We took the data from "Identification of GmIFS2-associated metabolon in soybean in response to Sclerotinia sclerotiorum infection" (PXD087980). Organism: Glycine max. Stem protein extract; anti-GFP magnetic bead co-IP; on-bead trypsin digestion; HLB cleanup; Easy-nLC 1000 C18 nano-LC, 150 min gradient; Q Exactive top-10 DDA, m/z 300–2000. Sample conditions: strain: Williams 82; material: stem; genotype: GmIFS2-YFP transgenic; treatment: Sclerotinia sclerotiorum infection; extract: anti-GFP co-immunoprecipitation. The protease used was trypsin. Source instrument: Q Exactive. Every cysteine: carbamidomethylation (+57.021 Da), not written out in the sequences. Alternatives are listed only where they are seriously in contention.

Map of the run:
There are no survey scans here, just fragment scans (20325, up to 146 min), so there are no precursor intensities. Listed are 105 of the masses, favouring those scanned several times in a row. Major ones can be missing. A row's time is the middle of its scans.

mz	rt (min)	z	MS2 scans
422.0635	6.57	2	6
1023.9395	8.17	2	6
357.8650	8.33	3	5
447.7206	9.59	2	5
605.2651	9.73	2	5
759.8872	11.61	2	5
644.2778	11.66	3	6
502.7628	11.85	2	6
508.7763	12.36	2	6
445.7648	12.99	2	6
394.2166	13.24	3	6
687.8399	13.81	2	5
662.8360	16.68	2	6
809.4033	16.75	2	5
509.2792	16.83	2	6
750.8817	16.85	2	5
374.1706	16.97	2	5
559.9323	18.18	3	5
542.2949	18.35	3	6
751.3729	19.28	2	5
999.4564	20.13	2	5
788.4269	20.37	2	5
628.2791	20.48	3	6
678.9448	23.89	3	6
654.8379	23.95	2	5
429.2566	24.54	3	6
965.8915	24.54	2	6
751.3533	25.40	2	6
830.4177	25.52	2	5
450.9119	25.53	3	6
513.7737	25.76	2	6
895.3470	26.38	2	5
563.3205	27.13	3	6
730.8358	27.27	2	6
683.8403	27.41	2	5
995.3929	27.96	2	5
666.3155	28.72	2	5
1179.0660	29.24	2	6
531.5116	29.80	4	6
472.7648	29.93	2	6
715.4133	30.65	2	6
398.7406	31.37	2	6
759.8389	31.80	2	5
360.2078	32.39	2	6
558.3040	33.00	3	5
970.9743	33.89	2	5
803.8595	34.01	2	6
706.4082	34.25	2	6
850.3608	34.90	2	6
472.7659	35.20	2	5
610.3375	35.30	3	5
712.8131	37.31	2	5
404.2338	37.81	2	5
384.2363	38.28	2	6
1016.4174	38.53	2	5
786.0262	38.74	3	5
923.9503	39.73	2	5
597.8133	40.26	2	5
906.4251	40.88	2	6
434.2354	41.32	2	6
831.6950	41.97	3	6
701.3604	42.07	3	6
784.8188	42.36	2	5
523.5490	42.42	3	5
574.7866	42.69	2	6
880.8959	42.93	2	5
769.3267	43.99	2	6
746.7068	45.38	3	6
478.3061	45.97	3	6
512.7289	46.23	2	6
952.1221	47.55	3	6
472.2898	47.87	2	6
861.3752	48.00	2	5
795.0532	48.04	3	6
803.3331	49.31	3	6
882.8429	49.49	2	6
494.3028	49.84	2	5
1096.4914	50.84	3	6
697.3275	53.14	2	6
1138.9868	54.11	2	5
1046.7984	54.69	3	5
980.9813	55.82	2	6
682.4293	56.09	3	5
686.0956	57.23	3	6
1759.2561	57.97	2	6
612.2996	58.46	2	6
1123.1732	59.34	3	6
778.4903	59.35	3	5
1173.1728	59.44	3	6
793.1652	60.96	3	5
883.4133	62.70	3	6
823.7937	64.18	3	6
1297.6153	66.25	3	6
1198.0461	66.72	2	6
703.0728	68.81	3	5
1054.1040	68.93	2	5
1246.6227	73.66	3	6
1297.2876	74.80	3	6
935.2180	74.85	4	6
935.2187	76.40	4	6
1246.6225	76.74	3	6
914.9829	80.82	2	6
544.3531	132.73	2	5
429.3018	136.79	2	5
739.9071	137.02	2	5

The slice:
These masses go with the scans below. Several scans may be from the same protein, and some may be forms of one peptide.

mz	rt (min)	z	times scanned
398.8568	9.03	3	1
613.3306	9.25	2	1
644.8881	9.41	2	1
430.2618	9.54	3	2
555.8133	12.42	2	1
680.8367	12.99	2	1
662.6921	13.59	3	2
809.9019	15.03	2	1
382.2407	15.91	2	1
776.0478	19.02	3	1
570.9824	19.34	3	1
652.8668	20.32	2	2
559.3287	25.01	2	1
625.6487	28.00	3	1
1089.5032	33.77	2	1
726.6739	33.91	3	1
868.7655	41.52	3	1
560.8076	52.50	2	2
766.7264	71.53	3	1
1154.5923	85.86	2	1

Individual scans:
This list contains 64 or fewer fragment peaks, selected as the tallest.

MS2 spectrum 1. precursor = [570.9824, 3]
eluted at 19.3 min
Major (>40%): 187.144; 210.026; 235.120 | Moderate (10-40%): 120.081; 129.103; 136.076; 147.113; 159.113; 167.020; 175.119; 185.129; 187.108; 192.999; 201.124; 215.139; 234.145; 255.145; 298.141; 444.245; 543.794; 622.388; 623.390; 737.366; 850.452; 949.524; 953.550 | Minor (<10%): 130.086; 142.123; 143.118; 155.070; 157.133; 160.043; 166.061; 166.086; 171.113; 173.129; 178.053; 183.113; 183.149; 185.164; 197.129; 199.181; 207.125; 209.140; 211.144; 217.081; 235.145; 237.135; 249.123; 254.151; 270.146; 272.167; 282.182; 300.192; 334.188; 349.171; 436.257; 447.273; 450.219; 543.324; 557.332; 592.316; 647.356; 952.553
Assignment: TLLAEPHVLSTVTDSK
Confidence in the match: high
Fragment assignments: y1+ at 147.113 | y2+ at 234.145 | y3+ at 349.171 | y4+ at 450.219 | y7+ at 737.366 | y8+ at 850.452 | y9+ at 949.524 | y10++ at 543.794 | y11++ at 592.316 | b2+ at 215.139 | y1-H2O+ at 129.103 | y1-NH3+ at 130.086 | y3-H2O++ at 166.086 | b2-H2O+ at 197.129 | a2+ at 187.144 | int. VLS-H2O at 282.182 | int. AEP at 298.141 | int. VLS at 300.192 | int. PHV at 334.188 | int. PHVL at 447.273

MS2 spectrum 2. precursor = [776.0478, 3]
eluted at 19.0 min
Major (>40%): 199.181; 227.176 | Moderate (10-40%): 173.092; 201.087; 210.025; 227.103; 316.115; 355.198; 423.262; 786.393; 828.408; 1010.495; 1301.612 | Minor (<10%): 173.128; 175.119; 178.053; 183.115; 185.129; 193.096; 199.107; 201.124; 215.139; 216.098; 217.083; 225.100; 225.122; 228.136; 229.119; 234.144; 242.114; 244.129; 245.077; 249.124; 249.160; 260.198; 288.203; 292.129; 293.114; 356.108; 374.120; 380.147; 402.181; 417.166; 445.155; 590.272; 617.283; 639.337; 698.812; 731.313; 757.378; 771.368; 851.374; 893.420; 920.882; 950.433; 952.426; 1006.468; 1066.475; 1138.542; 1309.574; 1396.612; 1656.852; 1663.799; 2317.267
Assignment: ILAEDEPEKYQSHFSEYIK
Confidence in the match: high
Fragment assignments: y2+ at 260.198 | y3+ at 423.262 | y5+ at 639.337 | y6+ at 786.393 | y8+ at 1010.495 | y9+ at 1138.542 | y10+ at 1301.612 | y13++ at 828.408 | y15++ at 950.433 | b2+ at 227.176 | b16++ at 952.426 | y12-NH3++ at 771.368 | y16-NH3++ at 1006.468 | a2+ at 199.181 | int. AE-CO at 173.092 | int. LA at 185.129 | int. EP-CO at 199.107 | int. AE at 201.087 | int. QS at 216.098 | int. SE at 217.083 | int. SH at 225.100 | int. EP at 227.103 | int. ED at 245.077 | int. YQ at 292.129 | int. EY at 293.114 | int. AED at 316.115 | int. PEK at 355.198 | int. EDE-H2O at 356.108 | int. EDE at 374.120 | int. SEY at 380.147 | int. AEDE at 445.155

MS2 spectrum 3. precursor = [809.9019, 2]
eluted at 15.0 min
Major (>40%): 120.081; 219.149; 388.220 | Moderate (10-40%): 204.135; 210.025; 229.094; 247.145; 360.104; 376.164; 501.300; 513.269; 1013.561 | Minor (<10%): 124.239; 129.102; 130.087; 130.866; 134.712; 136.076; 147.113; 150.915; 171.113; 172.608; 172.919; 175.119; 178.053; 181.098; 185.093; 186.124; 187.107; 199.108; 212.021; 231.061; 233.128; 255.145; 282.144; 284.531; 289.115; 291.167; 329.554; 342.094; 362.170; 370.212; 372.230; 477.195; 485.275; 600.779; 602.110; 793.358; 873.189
Assignment: FVDDEPTTGGVIPSGK
Confidence in the match: high
Fragment assignments: y1+ at 147.113 | y2+ at 204.135 | y3+ at 291.167 | y4+ at 388.220 | y5+ at 501.300 | y11+ at 1013.561 | b2+ at 247.145 | b3+ at 362.170 | b4+ at 477.195 | y1-H2O+ at 129.102 | y1-NH3+ at 130.087 | y2-H2O+ at 186.124 | y2-NH3+ at 187.107 | y4-H2O+ at 370.212 | a2+ at 219.149 | int. PT-CO at 171.113 | int. PT-H2O at 181.098 | int. PS at 185.093 | int. PT at 199.108 | int. DD at 231.061 | int. DDE-H2O at 342.094 | int. DDE at 360.104 | int. PTTGGV at 513.269 | imm F at 120.081

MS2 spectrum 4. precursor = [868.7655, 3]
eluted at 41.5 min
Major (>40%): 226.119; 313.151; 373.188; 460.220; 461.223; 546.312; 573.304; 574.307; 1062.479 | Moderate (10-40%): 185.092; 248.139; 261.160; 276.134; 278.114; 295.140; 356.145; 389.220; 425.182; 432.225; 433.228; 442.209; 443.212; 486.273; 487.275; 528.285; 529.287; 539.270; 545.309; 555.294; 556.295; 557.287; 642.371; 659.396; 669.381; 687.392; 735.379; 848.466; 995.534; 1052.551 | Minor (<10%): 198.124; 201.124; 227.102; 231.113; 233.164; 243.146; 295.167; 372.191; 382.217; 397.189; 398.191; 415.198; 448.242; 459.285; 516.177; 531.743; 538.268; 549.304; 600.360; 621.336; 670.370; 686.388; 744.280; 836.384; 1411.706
Assignment: LAVEAHNIFGFETIPEECVEATK
Confidence in the match: fairly high
Fragment assignments: y4+ at 448.242 | y7+ at 836.384 | y9+ at 1062.479 | y9++ at 531.743 | b6+ at 621.336 | b7+ at 735.379 | b8+ at 848.466 | b9+ at 995.534 | b10+ at 1052.551 | b13-H2O+ at 1411.706

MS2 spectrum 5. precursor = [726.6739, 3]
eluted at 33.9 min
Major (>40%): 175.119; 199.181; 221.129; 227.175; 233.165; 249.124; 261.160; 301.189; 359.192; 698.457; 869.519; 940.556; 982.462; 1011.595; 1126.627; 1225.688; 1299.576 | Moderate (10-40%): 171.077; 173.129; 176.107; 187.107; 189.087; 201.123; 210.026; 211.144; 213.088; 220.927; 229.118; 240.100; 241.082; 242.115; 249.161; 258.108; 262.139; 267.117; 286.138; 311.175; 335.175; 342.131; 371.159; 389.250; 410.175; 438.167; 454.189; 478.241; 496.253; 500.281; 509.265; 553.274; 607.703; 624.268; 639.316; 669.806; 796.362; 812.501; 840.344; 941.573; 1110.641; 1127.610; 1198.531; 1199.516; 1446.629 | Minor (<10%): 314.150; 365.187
Assignment: [+42.0106]-AQETFLFTSESVNEGHPDK
Confidence in the match: high
Fragment assignments: y2+ at 262.139 | y3+ at 359.192 | y4+ at 496.253 | y5+ at 553.274 | y7+ at 796.362 | y9+ at 982.462 | y11+ at 1198.531 | y12+ at 1299.576 | y13+ at 1446.629 | b2+ at 242.115 | b3+ at 371.159 | y4-H2O+ at 478.241 | b4-H2O+ at 454.189
Probably mixed in: ILVDAAGNPLVTLR (2+), giving y1+ at 175.119 | b2+ at 227.175 | y3+ at 389.250 | y6+ at 698.457 | y7+ at 812.501 | y8+ at 869.519 | y9+ at 940.556 | y10+ at 1011.595 | y11+ at 1126.627 | y12+ at 1225.688

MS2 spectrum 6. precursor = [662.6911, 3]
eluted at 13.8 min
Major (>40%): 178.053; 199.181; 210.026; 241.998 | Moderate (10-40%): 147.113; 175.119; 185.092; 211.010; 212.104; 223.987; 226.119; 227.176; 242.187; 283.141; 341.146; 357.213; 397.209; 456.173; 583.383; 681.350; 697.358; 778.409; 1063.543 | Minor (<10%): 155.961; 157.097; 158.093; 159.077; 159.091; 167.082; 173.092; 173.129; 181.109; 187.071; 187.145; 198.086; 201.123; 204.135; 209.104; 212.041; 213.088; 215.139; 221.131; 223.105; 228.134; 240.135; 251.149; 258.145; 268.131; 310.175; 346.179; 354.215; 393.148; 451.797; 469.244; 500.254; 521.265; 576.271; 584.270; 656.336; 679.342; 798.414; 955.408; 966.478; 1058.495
Assignment: LILKDPQDPSTPNAVSYK
Confidence in the match: high
Fragment assignments: y1+ at 147.113 | y2+ at 310.175 | y3+ at 397.209 | y6+ at 681.350 | y7+ at 778.409 | y9+ at 966.478 | y10+ at 1063.543 | b2+ at 227.176 | b5+ at 583.383 | a2+ at 199.181 | int. AVS-H2O at 240.135 | int. AVS at 258.145 | int. PNA at 283.141 | int. DPQ at 341.146 | int. LKD at 357.213 | int. DPQD at 456.173 | int. KDPQ at 469.244

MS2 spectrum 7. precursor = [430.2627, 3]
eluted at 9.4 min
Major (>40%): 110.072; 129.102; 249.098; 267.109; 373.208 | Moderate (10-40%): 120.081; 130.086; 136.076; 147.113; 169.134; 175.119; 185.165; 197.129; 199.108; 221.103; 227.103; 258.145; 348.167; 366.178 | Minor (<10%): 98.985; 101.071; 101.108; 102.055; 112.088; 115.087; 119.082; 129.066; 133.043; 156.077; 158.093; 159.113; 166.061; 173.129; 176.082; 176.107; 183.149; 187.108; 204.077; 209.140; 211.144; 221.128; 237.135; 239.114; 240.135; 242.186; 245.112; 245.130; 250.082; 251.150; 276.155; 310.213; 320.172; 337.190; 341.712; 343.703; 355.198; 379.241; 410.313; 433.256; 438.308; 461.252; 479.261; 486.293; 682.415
Assignment: EHVIKPVIPEK
Confidence in the match: fairly high
Fragment assignments: y1+ at 147.113 | y2+ at 276.155 | y3+ at 373.208 | y3++ at 187.108 | y4+ at 486.293 | y6+ at 682.415 | y6++ at 341.712 | b2+ at 267.109 | b3+ at 366.178 | b4+ at 479.261 | b4++ at 240.135 | y1-H2O+ at 129.102 | y1-NH3+ at 130.086 | y2-H2O+ at 258.145 | y3-H2O+ at 355.198 | b2-H2O+ at 249.098 | b3-H2O+ at 348.167 | b4-H2O+ at 461.252 | b6-H2O++ at 343.703 | a1+ at 102.055 | a2+ at 239.114 | int. PV-CO at 169.134 | int. IP-CO at 183.149 | int. PV at 197.129 | int. PE-CO at 199.108 | int. HV-CO at 209.140 | int. IP at 211.144 | int. PE at 227.103 | int. HV at 237.135 | int. IK at 242.186 | int. PVI at 310.213 | int. VIKP at 438.308 | imm K at 101.108 | imm H at 110.072

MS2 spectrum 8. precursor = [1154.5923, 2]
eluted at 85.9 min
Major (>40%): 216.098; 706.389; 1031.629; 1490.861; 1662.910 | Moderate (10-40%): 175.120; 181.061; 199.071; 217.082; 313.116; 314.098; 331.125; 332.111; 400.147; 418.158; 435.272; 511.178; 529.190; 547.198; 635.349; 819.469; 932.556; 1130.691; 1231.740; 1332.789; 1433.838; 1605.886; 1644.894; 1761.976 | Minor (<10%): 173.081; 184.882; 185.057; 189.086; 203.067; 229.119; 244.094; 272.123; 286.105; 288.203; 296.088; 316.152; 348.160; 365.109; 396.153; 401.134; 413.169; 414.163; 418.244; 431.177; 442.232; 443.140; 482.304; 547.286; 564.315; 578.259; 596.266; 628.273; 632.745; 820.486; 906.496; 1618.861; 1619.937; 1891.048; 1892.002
Assignment: SQDSEVGDGTTTVVLLAAEFLR
Confidence in the match: high
Fragment assignments: y1+ at 175.120 | y2+ at 288.203 | y3+ at 435.272 | y4+ at 564.315 | y5+ at 635.349 | y6+ at 706.389 | y7+ at 819.469 | y8+ at 932.556 | y9+ at 1031.629 | y10+ at 1130.691 | y11+ at 1231.740 | y12+ at 1332.789 | y13+ at 1433.838 | y14+ at 1490.861 | y15+ at 1605.886 | y16+ at 1662.910 | y17+ at 1761.976 | b2+ at 216.098 | b3+ at 331.125 | b4+ at 418.158 | b5+ at 547.198 | y3-NH3+ at 418.244 | y4-NH3+ at 547.286 | y16-H2O+ at 1644.894 | b2-NH3+ at 199.071 | b3-H2O+ at 313.116 | b3-NH3+ at 314.098 | b4-H2O+ at 400.147 | b4-NH3+ at 401.134 | b5-H2O+ at 529.190 | int. DS-H2O at 185.057 | int. SE-CO at 189.086 | int. DS at 203.067 | int. SE at 217.082 | int. EV at 229.119 | int. QD at 244.094 | int. VGD at 272.123 | int. SEV at 316.152 | int. DSE at 332.111 | int. DSEV at 431.177

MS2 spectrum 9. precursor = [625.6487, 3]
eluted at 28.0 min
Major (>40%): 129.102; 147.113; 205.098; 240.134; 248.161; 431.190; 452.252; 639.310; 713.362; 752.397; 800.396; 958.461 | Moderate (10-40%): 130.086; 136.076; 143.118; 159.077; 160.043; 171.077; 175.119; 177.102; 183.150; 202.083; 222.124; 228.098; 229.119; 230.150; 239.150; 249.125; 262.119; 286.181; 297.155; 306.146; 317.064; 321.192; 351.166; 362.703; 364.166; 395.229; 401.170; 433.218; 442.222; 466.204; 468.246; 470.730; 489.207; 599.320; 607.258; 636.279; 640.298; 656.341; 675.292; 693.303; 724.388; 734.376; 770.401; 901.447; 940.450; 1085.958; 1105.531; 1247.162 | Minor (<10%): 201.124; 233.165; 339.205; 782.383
Assignment: QKVEDGIFGTSGGFGFTK
Confidence in the match: high
Fragment assignments: y1+ at 147.113 | y2+ at 248.161 | y3+ at 395.229 | y4+ at 452.252 | y5+ at 599.320 | y6+ at 656.341 | y7+ at 713.362 | y8+ at 800.396 | y9+ at 901.447 | y10+ at 958.461 | y11+ at 1105.531 | b7+ at 770.401 | y1-H2O+ at 129.102 | y1-NH3+ at 130.086 | y2-H2O+ at 230.150 | y8-H2O+ at 782.383 | y9-H2O++ at 442.222 | y10-H2O+ at 940.450 | y10-H2O++ at 470.730 | b2-H2O+ at 239.150 | b2-NH3+ at 240.134 | b3-NH3+ at 339.205 | b4-NH3+ at 468.246 | b6-H2O+ at 639.310 | b6-NH3+ at 640.298 | b7-H2O+ at 752.397 | int. GT at 159.077 | int. FG-CO at 177.102 | int. VE-CO at 201.124 | int. SGG at 202.083 | int. FG at 205.098 | int. VE at 229.119 | int. FT at 249.125 | int. GGF at 262.119 | int. FGT at 306.146 | int. VEDG at 401.170

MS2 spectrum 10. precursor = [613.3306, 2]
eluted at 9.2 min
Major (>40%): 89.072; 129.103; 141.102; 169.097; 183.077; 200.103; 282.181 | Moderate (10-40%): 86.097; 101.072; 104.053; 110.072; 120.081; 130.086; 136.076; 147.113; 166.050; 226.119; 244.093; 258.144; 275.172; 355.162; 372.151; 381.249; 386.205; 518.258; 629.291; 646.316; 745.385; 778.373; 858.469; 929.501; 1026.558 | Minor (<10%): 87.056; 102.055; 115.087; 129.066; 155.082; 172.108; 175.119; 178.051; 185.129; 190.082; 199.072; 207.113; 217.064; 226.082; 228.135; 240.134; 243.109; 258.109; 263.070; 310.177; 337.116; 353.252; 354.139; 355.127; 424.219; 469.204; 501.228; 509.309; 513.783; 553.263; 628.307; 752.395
Assignment: AQPALVQNEQK
Confidence in the match: high
Fragment assignments: y1+ at 147.113 | y2+ at 275.172 | y4+ at 518.258 | y5+ at 646.316 | y6+ at 745.385 | y7+ at 858.469 | y8+ at 929.501 | y9+ at 1026.558 | y9++ at 513.783 | b2+ at 200.103 | y1-H2O+ at 129.103 | y1-NH3+ at 130.086 | y2-NH3+ at 258.144 | y3-H2O+ at 386.205 | y4-NH3+ at 501.228 | y5-H2O+ at 628.307 | y5-NH3+ at 629.291 | b2-NH3+ at 183.077 | a2+ at 172.108 | int. PAL at 282.181 | int. QNE-H2O at 354.139 | int. QNE at 372.151 | int. PALV at 381.249 | int. PALVQ at 509.309 | imm L/I at 86.097 | imm N at 87.056 | imm Q at 101.072 | imm E at 102.055

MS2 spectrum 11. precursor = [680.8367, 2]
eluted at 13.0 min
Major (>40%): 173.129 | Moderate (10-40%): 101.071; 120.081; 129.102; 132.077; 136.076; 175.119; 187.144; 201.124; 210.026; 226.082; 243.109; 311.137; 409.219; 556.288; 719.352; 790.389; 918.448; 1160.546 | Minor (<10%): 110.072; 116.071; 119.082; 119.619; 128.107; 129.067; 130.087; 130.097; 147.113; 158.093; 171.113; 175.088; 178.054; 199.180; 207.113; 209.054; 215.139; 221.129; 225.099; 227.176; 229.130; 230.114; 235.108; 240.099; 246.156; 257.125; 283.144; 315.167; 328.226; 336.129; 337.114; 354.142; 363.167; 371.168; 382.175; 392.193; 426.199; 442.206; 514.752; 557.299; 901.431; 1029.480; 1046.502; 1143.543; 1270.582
Assignment: TVNQQAYFYAR
Confidence in the match: high
Fragment assignments: y1+ at 175.119 | y2+ at 246.156 | y3+ at 409.219 | y4+ at 556.288 | y5+ at 719.352 | y6+ at 790.389 | y7+ at 918.448 | y8+ at 1046.502 | y9+ at 1160.546 | b2+ at 201.124 | b3+ at 315.167 | y1-NH3+ at 158.093 | y2-NH3+ at 229.130 | y3-NH3+ at 392.193 | y8-NH3+ at 1029.480 | b4-NH3+ at 426.199 | a2+ at 173.129 | int. AY-CO at 207.113 | int. AY at 235.108 | int. NQ at 243.109 | int. QQ at 257.125 | int. YF-CO at 283.144 | int. YF at 311.137 | int. QAY at 363.167 | int. NQQ at 371.168 | int. AYF at 382.175 | int. NQQA at 442.206 | imm Q at 101.071 | imm F at 120.081 | imm Y at 136.076

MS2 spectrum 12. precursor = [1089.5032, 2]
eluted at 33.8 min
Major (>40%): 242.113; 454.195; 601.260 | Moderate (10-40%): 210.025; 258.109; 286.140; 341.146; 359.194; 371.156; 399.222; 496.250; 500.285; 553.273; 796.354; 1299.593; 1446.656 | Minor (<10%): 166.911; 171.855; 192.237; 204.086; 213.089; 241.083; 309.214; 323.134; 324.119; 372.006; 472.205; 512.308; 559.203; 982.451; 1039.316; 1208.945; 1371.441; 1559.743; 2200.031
The same neutral mass as scan 5, in a different charge state and at about the same time. The peaks in common include scan 5's b3+, y3+, y4+, y5+, y7+, y9+, y12+ and y13+.
Assignment: [+42.0106]-AQETFLFTSESVNEGHPDK
Confidence in the match: high
Fragment assignments: y3+ at 359.194 | y4+ at 496.250 | y5+ at 553.273 | y7+ at 796.354 | y9+ at 982.451 | y12+ at 1299.593 | y13+ at 1446.656 | y14+ at 1559.743 | b2+ at 242.113 | b3+ at 371.156 | b4+ at 472.205 | b4-H2O+ at 454.195 | b5-H2O+ at 601.260 | int. PD at 213.089 | int. QE at 258.109

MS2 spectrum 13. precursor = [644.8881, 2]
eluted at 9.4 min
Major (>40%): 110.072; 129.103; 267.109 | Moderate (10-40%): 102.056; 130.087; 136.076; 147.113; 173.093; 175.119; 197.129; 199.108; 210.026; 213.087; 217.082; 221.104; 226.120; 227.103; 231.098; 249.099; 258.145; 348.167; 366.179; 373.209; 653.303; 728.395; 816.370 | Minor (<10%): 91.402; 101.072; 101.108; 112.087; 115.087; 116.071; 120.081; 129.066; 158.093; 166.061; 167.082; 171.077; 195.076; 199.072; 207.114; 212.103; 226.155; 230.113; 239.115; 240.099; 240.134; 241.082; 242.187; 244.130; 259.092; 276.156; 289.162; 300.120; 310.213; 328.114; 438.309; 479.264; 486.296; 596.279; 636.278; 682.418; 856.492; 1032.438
Same neutral mass as scan 7, at another charge and at about the same time. Shared peaks include that scan's b2+, b3+, b4+, y1+, y2+, y3+, y4+ and y6+.
Assignment: EHVIKPVIPEK
Confidence in the match: high
Fragment assignments: y1+ at 147.113 | y2+ at 276.156 | y3+ at 373.209 | y4+ at 486.296 | y6+ at 682.418 | b2+ at 267.109 | b3+ at 366.179 | b4+ at 479.264 | y1-H2O+ at 129.103 | y1-NH3+ at 130.087 | y2-H2O+ at 258.145 | b2-H2O+ at 249.099 | b3-H2O+ at 348.167 | a1+ at 102.056 | a2+ at 239.115 | int. PVI at 310.213 | int. VIKP at 438.309 | imm K at 101.108 | imm H at 110.072

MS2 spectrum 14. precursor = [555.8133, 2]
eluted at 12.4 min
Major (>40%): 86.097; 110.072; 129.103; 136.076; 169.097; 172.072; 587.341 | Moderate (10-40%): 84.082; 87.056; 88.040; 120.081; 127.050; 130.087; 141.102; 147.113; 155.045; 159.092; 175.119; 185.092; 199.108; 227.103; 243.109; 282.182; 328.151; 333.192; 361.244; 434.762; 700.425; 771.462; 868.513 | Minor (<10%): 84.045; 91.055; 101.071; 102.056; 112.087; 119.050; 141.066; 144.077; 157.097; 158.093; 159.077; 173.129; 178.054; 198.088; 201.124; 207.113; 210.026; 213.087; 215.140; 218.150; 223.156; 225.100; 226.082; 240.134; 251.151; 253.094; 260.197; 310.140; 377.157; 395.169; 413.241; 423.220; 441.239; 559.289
Assignment: GNAPALPETLK
Confidence in the match: high
Fragment assignments: y1+ at 147.113 | y2+ at 260.197 | y3+ at 361.244 | y5+ at 587.341 | y6+ at 700.425 | y7+ at 771.462 | y8+ at 868.513 | y8++ at 434.762 | b2+ at 172.072 | b3+ at 243.109 | y1-H2O+ at 129.103 | y1-NH3+ at 130.087 | b2-NH3+ at 155.045 | b3-H2O+ at 225.100 | b3-NH3+ at 226.082 | a2+ at 144.077 | int. APA at 240.134 | int. PAL at 282.182 | int. PET-H2O at 310.140 | int. PET at 328.151 | imm E-H2O at 84.045 | imm K-NH3 at 84.082 | imm L/I at 86.097 | imm N at 87.056 | imm E at 102.056

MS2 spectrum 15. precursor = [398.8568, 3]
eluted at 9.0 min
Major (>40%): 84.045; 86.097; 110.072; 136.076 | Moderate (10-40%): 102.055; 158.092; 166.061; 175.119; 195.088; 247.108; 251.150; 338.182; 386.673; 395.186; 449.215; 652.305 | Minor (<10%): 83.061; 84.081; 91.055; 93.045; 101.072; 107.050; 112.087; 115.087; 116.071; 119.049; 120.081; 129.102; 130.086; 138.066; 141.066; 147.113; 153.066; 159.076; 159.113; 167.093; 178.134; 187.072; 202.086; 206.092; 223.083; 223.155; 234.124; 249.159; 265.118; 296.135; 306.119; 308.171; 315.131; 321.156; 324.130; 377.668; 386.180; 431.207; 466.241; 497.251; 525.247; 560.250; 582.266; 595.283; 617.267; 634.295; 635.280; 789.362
Assignment: EYIHGEQYR
Confidence in the match: high
Fragment assignments: y1+ at 175.119 | y2+ at 338.182 | y3+ at 466.241 | y4+ at 595.283 | y5+ at 652.305 | y6+ at 789.362 | y6++ at 395.186 | y1-NH3+ at 158.092 | y2-NH3+ at 321.156 | y3-NH3+ at 449.215 | y5-H2O+ at 634.295 | y5-NH3+ at 635.280 | y6-H2O++ at 386.180 | y6-NH3++ at 386.673 | b4-H2O+ at 525.247 | b5-H2O+ at 582.266 | a1+ at 102.055 | a2+ at 265.118 | int. GE-CO at 159.076 | int. HG-CO at 167.093 | int. GE at 187.072 | int. HG at 195.088 | int. IH-CO at 223.155 | int. IH at 251.150 | int. HGE-H2O at 306.119 | int. IHG at 308.171 | int. GEQ at 315.131 | int. HGE at 324.130 | imm E-H2O at 84.045 | imm L/I at 86.097 | imm Q at 101.072 | imm H at 110.072 | imm R-NH3 at 112.087 | imm Y at 136.076

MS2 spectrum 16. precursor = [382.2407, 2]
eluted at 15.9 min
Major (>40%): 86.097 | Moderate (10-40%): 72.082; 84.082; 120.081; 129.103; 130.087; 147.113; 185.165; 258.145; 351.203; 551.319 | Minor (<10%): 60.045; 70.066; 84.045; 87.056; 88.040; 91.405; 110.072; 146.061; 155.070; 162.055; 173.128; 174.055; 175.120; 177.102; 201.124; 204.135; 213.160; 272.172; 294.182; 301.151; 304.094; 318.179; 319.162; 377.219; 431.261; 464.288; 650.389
Assignment: LVSLGFK
Confidence in the match: high
Fragment assignments: y1+ at 147.113 | y2+ at 294.182 | y3+ at 351.203 | y4+ at 464.288 | y5+ at 551.319 | y6+ at 650.389 | b2+ at 213.160 | y1-H2O+ at 129.103 | y1-NH3+ at 130.087 | a2+ at 185.165 | int. SL-CO at 173.128 | int. SL at 201.124 | int. SLG at 258.145 | int. LGF at 318.179 | imm S at 60.045 | imm V at 72.082 | imm K-NH3 at 84.082 | imm L/I at 86.097 | imm F at 120.081

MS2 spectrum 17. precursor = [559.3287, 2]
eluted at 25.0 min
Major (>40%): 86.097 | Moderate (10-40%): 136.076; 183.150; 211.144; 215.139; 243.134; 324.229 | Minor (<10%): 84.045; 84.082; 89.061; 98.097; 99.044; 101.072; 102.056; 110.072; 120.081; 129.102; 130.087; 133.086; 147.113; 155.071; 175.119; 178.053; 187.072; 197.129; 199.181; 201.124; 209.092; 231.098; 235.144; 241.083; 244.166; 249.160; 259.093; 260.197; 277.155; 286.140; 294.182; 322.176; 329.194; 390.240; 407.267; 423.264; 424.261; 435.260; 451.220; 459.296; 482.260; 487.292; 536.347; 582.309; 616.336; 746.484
Assignment: IEEPILYIK
Confidence in the match: high
Fragment assignments: y1+ at 147.113 | y2+ at 260.197 | y3+ at 423.264 | y4+ at 536.347 | y6+ at 746.484 | b2+ at 243.134 | b5+ at 582.309 | y1-H2O+ at 129.102 | y1-NH3+ at 130.087 | b4-H2O+ at 451.220 | a2+ at 215.139 | int. PI-CO at 183.150 | int. PI at 211.144 | int. EE-CO at 231.098 | int. EE-H2O at 241.083 | int. LY-CO at 249.160 | int. EE at 259.093 | int. LY at 277.155 | int. PIL at 324.229 | int. ILY at 390.240 | int. PILY at 487.292 | imm E-H2O at 84.045 | imm K-NH3 at 84.082 | imm L/I at 86.097 | imm E at 102.056 | imm Y at 136.076

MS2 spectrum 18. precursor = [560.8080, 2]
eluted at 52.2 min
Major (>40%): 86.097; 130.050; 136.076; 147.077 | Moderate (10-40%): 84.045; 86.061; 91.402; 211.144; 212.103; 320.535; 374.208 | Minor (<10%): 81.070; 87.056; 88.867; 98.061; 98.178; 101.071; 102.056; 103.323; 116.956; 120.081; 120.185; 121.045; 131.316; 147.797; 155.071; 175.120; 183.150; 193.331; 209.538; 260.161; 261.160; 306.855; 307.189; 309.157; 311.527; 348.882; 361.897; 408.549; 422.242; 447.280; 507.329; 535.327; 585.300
Assignment: LPNPLYYIQ
Confidence in the match: high
Fragment assignments: y1+ at 147.077 | y2+ at 260.161 | b2+ at 211.144 | b4+ at 422.242 | b5+ at 535.327 | y1-NH3+ at 130.050 | a2+ at 183.150 | a5+ at 507.329 | int. PN at 212.103 | int. PNP at 309.157 | int. PLY at 374.208 | imm Q-NH3 at 84.045 | imm L/I at 86.097 | imm N at 87.056 | imm Q at 101.071 | imm Y at 136.076

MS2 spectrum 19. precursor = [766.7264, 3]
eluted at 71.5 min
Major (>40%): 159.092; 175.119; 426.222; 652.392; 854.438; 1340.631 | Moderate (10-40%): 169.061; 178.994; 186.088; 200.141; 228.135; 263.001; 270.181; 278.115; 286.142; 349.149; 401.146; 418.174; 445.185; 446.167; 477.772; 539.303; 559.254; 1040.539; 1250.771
Assignment: QGYNIVGIIGDQWSDLLGGHR
Confidence in the match: fairly high
Fragment assignments: y1+ at 175.119 | y4+ at 426.222 | y5+ at 539.303 | y6+ at 652.392 | y8+ at 854.438 | y9+ at 1040.539 | y12+ at 1340.631 | b2+ at 186.088 | b3+ at 349.149 | b2-NH3+ at 169.061 | b4-H2O+ at 445.185 | b4-NH3+ at 446.167 | b5-NH3+ at 559.254 | int. NI-CO at 200.141 | int. NI at 228.135 | int. IVG at 270.181 | int. YN at 278.115 | int. IGD at 286.142 | imm W at 159.092

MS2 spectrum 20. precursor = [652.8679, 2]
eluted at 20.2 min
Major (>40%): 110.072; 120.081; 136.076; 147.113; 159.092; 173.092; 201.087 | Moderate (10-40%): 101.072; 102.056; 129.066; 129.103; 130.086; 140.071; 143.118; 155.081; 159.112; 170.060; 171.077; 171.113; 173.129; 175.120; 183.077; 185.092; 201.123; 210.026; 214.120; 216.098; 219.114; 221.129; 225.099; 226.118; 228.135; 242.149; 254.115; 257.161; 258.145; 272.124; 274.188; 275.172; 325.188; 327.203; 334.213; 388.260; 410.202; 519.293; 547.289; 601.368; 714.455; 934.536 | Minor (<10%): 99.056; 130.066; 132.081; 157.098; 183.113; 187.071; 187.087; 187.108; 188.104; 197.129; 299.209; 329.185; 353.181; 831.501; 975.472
Assignment: EAAVGYLGGVIQK
Confidence in the match: high
Fragment assignments: y1+ at 147.113 | y2+ at 275.172 | y3+ at 388.260 | y6+ at 601.368 | y7+ at 714.455 | y9+ at 934.536 | b2+ at 201.087 | b3+ at 272.124 | y1-H2O+ at 129.103 | y1-NH3+ at 130.086 | y2-H2O+ at 257.161 | y2-NH3+ at 258.145 | b2-H2O+ at 183.077 | b3-H2O+ at 254.115 | b4-H2O+ at 353.181 | b5-H2O+ at 410.202 | a1+ at 102.056 | a2+ at 173.092 | int. GGV at 214.120 | int. AVG at 228.135 | int. AAV at 242.149 | int. LGGV at 327.203 | imm Q at 101.072 | imm Y at 136.076

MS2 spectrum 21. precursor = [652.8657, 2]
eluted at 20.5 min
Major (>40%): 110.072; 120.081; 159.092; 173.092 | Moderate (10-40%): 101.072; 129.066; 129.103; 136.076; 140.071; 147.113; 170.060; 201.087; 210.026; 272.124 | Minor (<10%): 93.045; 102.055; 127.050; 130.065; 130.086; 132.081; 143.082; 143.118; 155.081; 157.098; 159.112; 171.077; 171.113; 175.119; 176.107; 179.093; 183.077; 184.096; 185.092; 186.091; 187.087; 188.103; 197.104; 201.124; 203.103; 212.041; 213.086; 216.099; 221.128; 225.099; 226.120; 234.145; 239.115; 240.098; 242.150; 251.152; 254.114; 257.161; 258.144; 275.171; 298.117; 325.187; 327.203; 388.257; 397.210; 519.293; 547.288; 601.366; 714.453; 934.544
The same precursor as scan 20 and at about the same time. Shared peaks include scan 20's b2+, b3+, y1+, y2+, y3+, y6+, y7+ and y9+.
Assignment: EAAVGYLGGVIQK
Confidence in the match: high
Fragment assignments: y1+ at 147.113 | y2+ at 275.171 | y3+ at 388.257 | y6+ at 601.366 | y7+ at 714.453 | y9+ at 934.544 | b2+ at 201.087 | b3+ at 272.124 | y1-H2O+ at 129.103 | y1-NH3+ at 130.086 | y2-H2O+ at 257.161 | y2-NH3+ at 258.144 | b2-H2O+ at 183.077 | b3-H2O+ at 254.114 | a1+ at 102.055 | a2+ at 173.092 | int. AAV at 242.150 | int. LGGV at 327.203 | imm Q at 101.072 | imm Y at 136.076

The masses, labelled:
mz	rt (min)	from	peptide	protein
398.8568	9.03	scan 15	EYIHGEQYR	VSPA (or a close relative)
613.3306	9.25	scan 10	AQPALVQNEQK	PCI domain-containing protein (C6TJL2)
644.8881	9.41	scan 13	EHVIKPVIPEK	S-adenosylmethionine synthase (I1MHR0)
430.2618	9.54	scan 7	EHVIKPVIPEK	S-adenosylmethionine synthase (I1MHR0)
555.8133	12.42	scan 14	GNAPALPETLK	VSPA (or a close relative)
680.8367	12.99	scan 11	TVNQQAYFYAR	VSPA (or a close relative)
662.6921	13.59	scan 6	LILKDPQDPSTPNAVSYK	VSPA (or a close relative)
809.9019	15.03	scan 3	FVDDEPTTGGVIPSGK	Photosystem II 22 kDa protein, chloroplastic (I1KA98)
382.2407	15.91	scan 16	LVSLGFK	VSPA (or a close relative)
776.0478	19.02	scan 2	ILAEDEPEKYQSHFSEYIK	Large ribosomal subunit protein uL18 C-terminal eukaryotes domain-containing protein (I1M3C1)
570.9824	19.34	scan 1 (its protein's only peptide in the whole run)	TLLAEPHVLSTVTDSK	Subtilisin-like protease (A0A368UGN4) (rests on one peptide)
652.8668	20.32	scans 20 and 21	EAAVGYLGGVIQK	PCI domain-containing protein (C6TJL2)
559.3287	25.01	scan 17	IEEPILYIK	PCI domain-containing protein (C6TJL2)
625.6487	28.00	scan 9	QKVEDGIFGTSGGFGFTK	Photosystem II 22 kDa protein, chloroplastic (I1KA98)
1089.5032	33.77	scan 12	[+42.0106]-AQETFLFTSESVNEGHPDK	S-adenosylmethionine synthase (I1MHR0)
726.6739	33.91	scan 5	[+42.0106]-AQETFLFTSESVNEGHPDK	S-adenosylmethionine synthase (I1MHR0)
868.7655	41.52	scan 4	LAVEAHNIFGFETIPEECVEATK	VSPA (or a close relative)
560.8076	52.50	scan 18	LPNPLYYIQ	VSPA
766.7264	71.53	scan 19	QGYNIVGIIGDQWSDLLGGHR	VSPA (or a close relative)
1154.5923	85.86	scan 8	SQDSEVGDGTTTVVLLAAEFLR	T-complex protein 1 subunit eta (I1M7B9)

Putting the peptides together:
- Scans 3 and 9: 2 peptides of Photosystem II 22 kDa protein, chloroplastic (LOC100779417, I1KA98). These scans cover residues 81-98 and 166-181 of its 273 residues.
- Scans 4, 6, 11, 14, 15, 16, 18 and 19: 8 peptides of Stem 28 kDa glycoprotein (VSPA, P15490). These scans cover residues 47-78, 83-93, 140-150, 155-161, 191-208, 218-238 and 246-254 of its 254 residues. 7 of the peptides could also come from a close relative.
- Scans 5, 7, 12 and 13: 2 peptides of S-adenosylmethionine synthase (LOC100787994, I1MHR0). These scans cover residues 2-20 and 214-224 of its 395 residues.
- Scans 10, 17, 20 and 21: 3 peptides of PCI domain-containing protein (LOC100804455, C6TJL2). These scans cover residues 90-102, 111-119 and 266-276 of its 386 residues.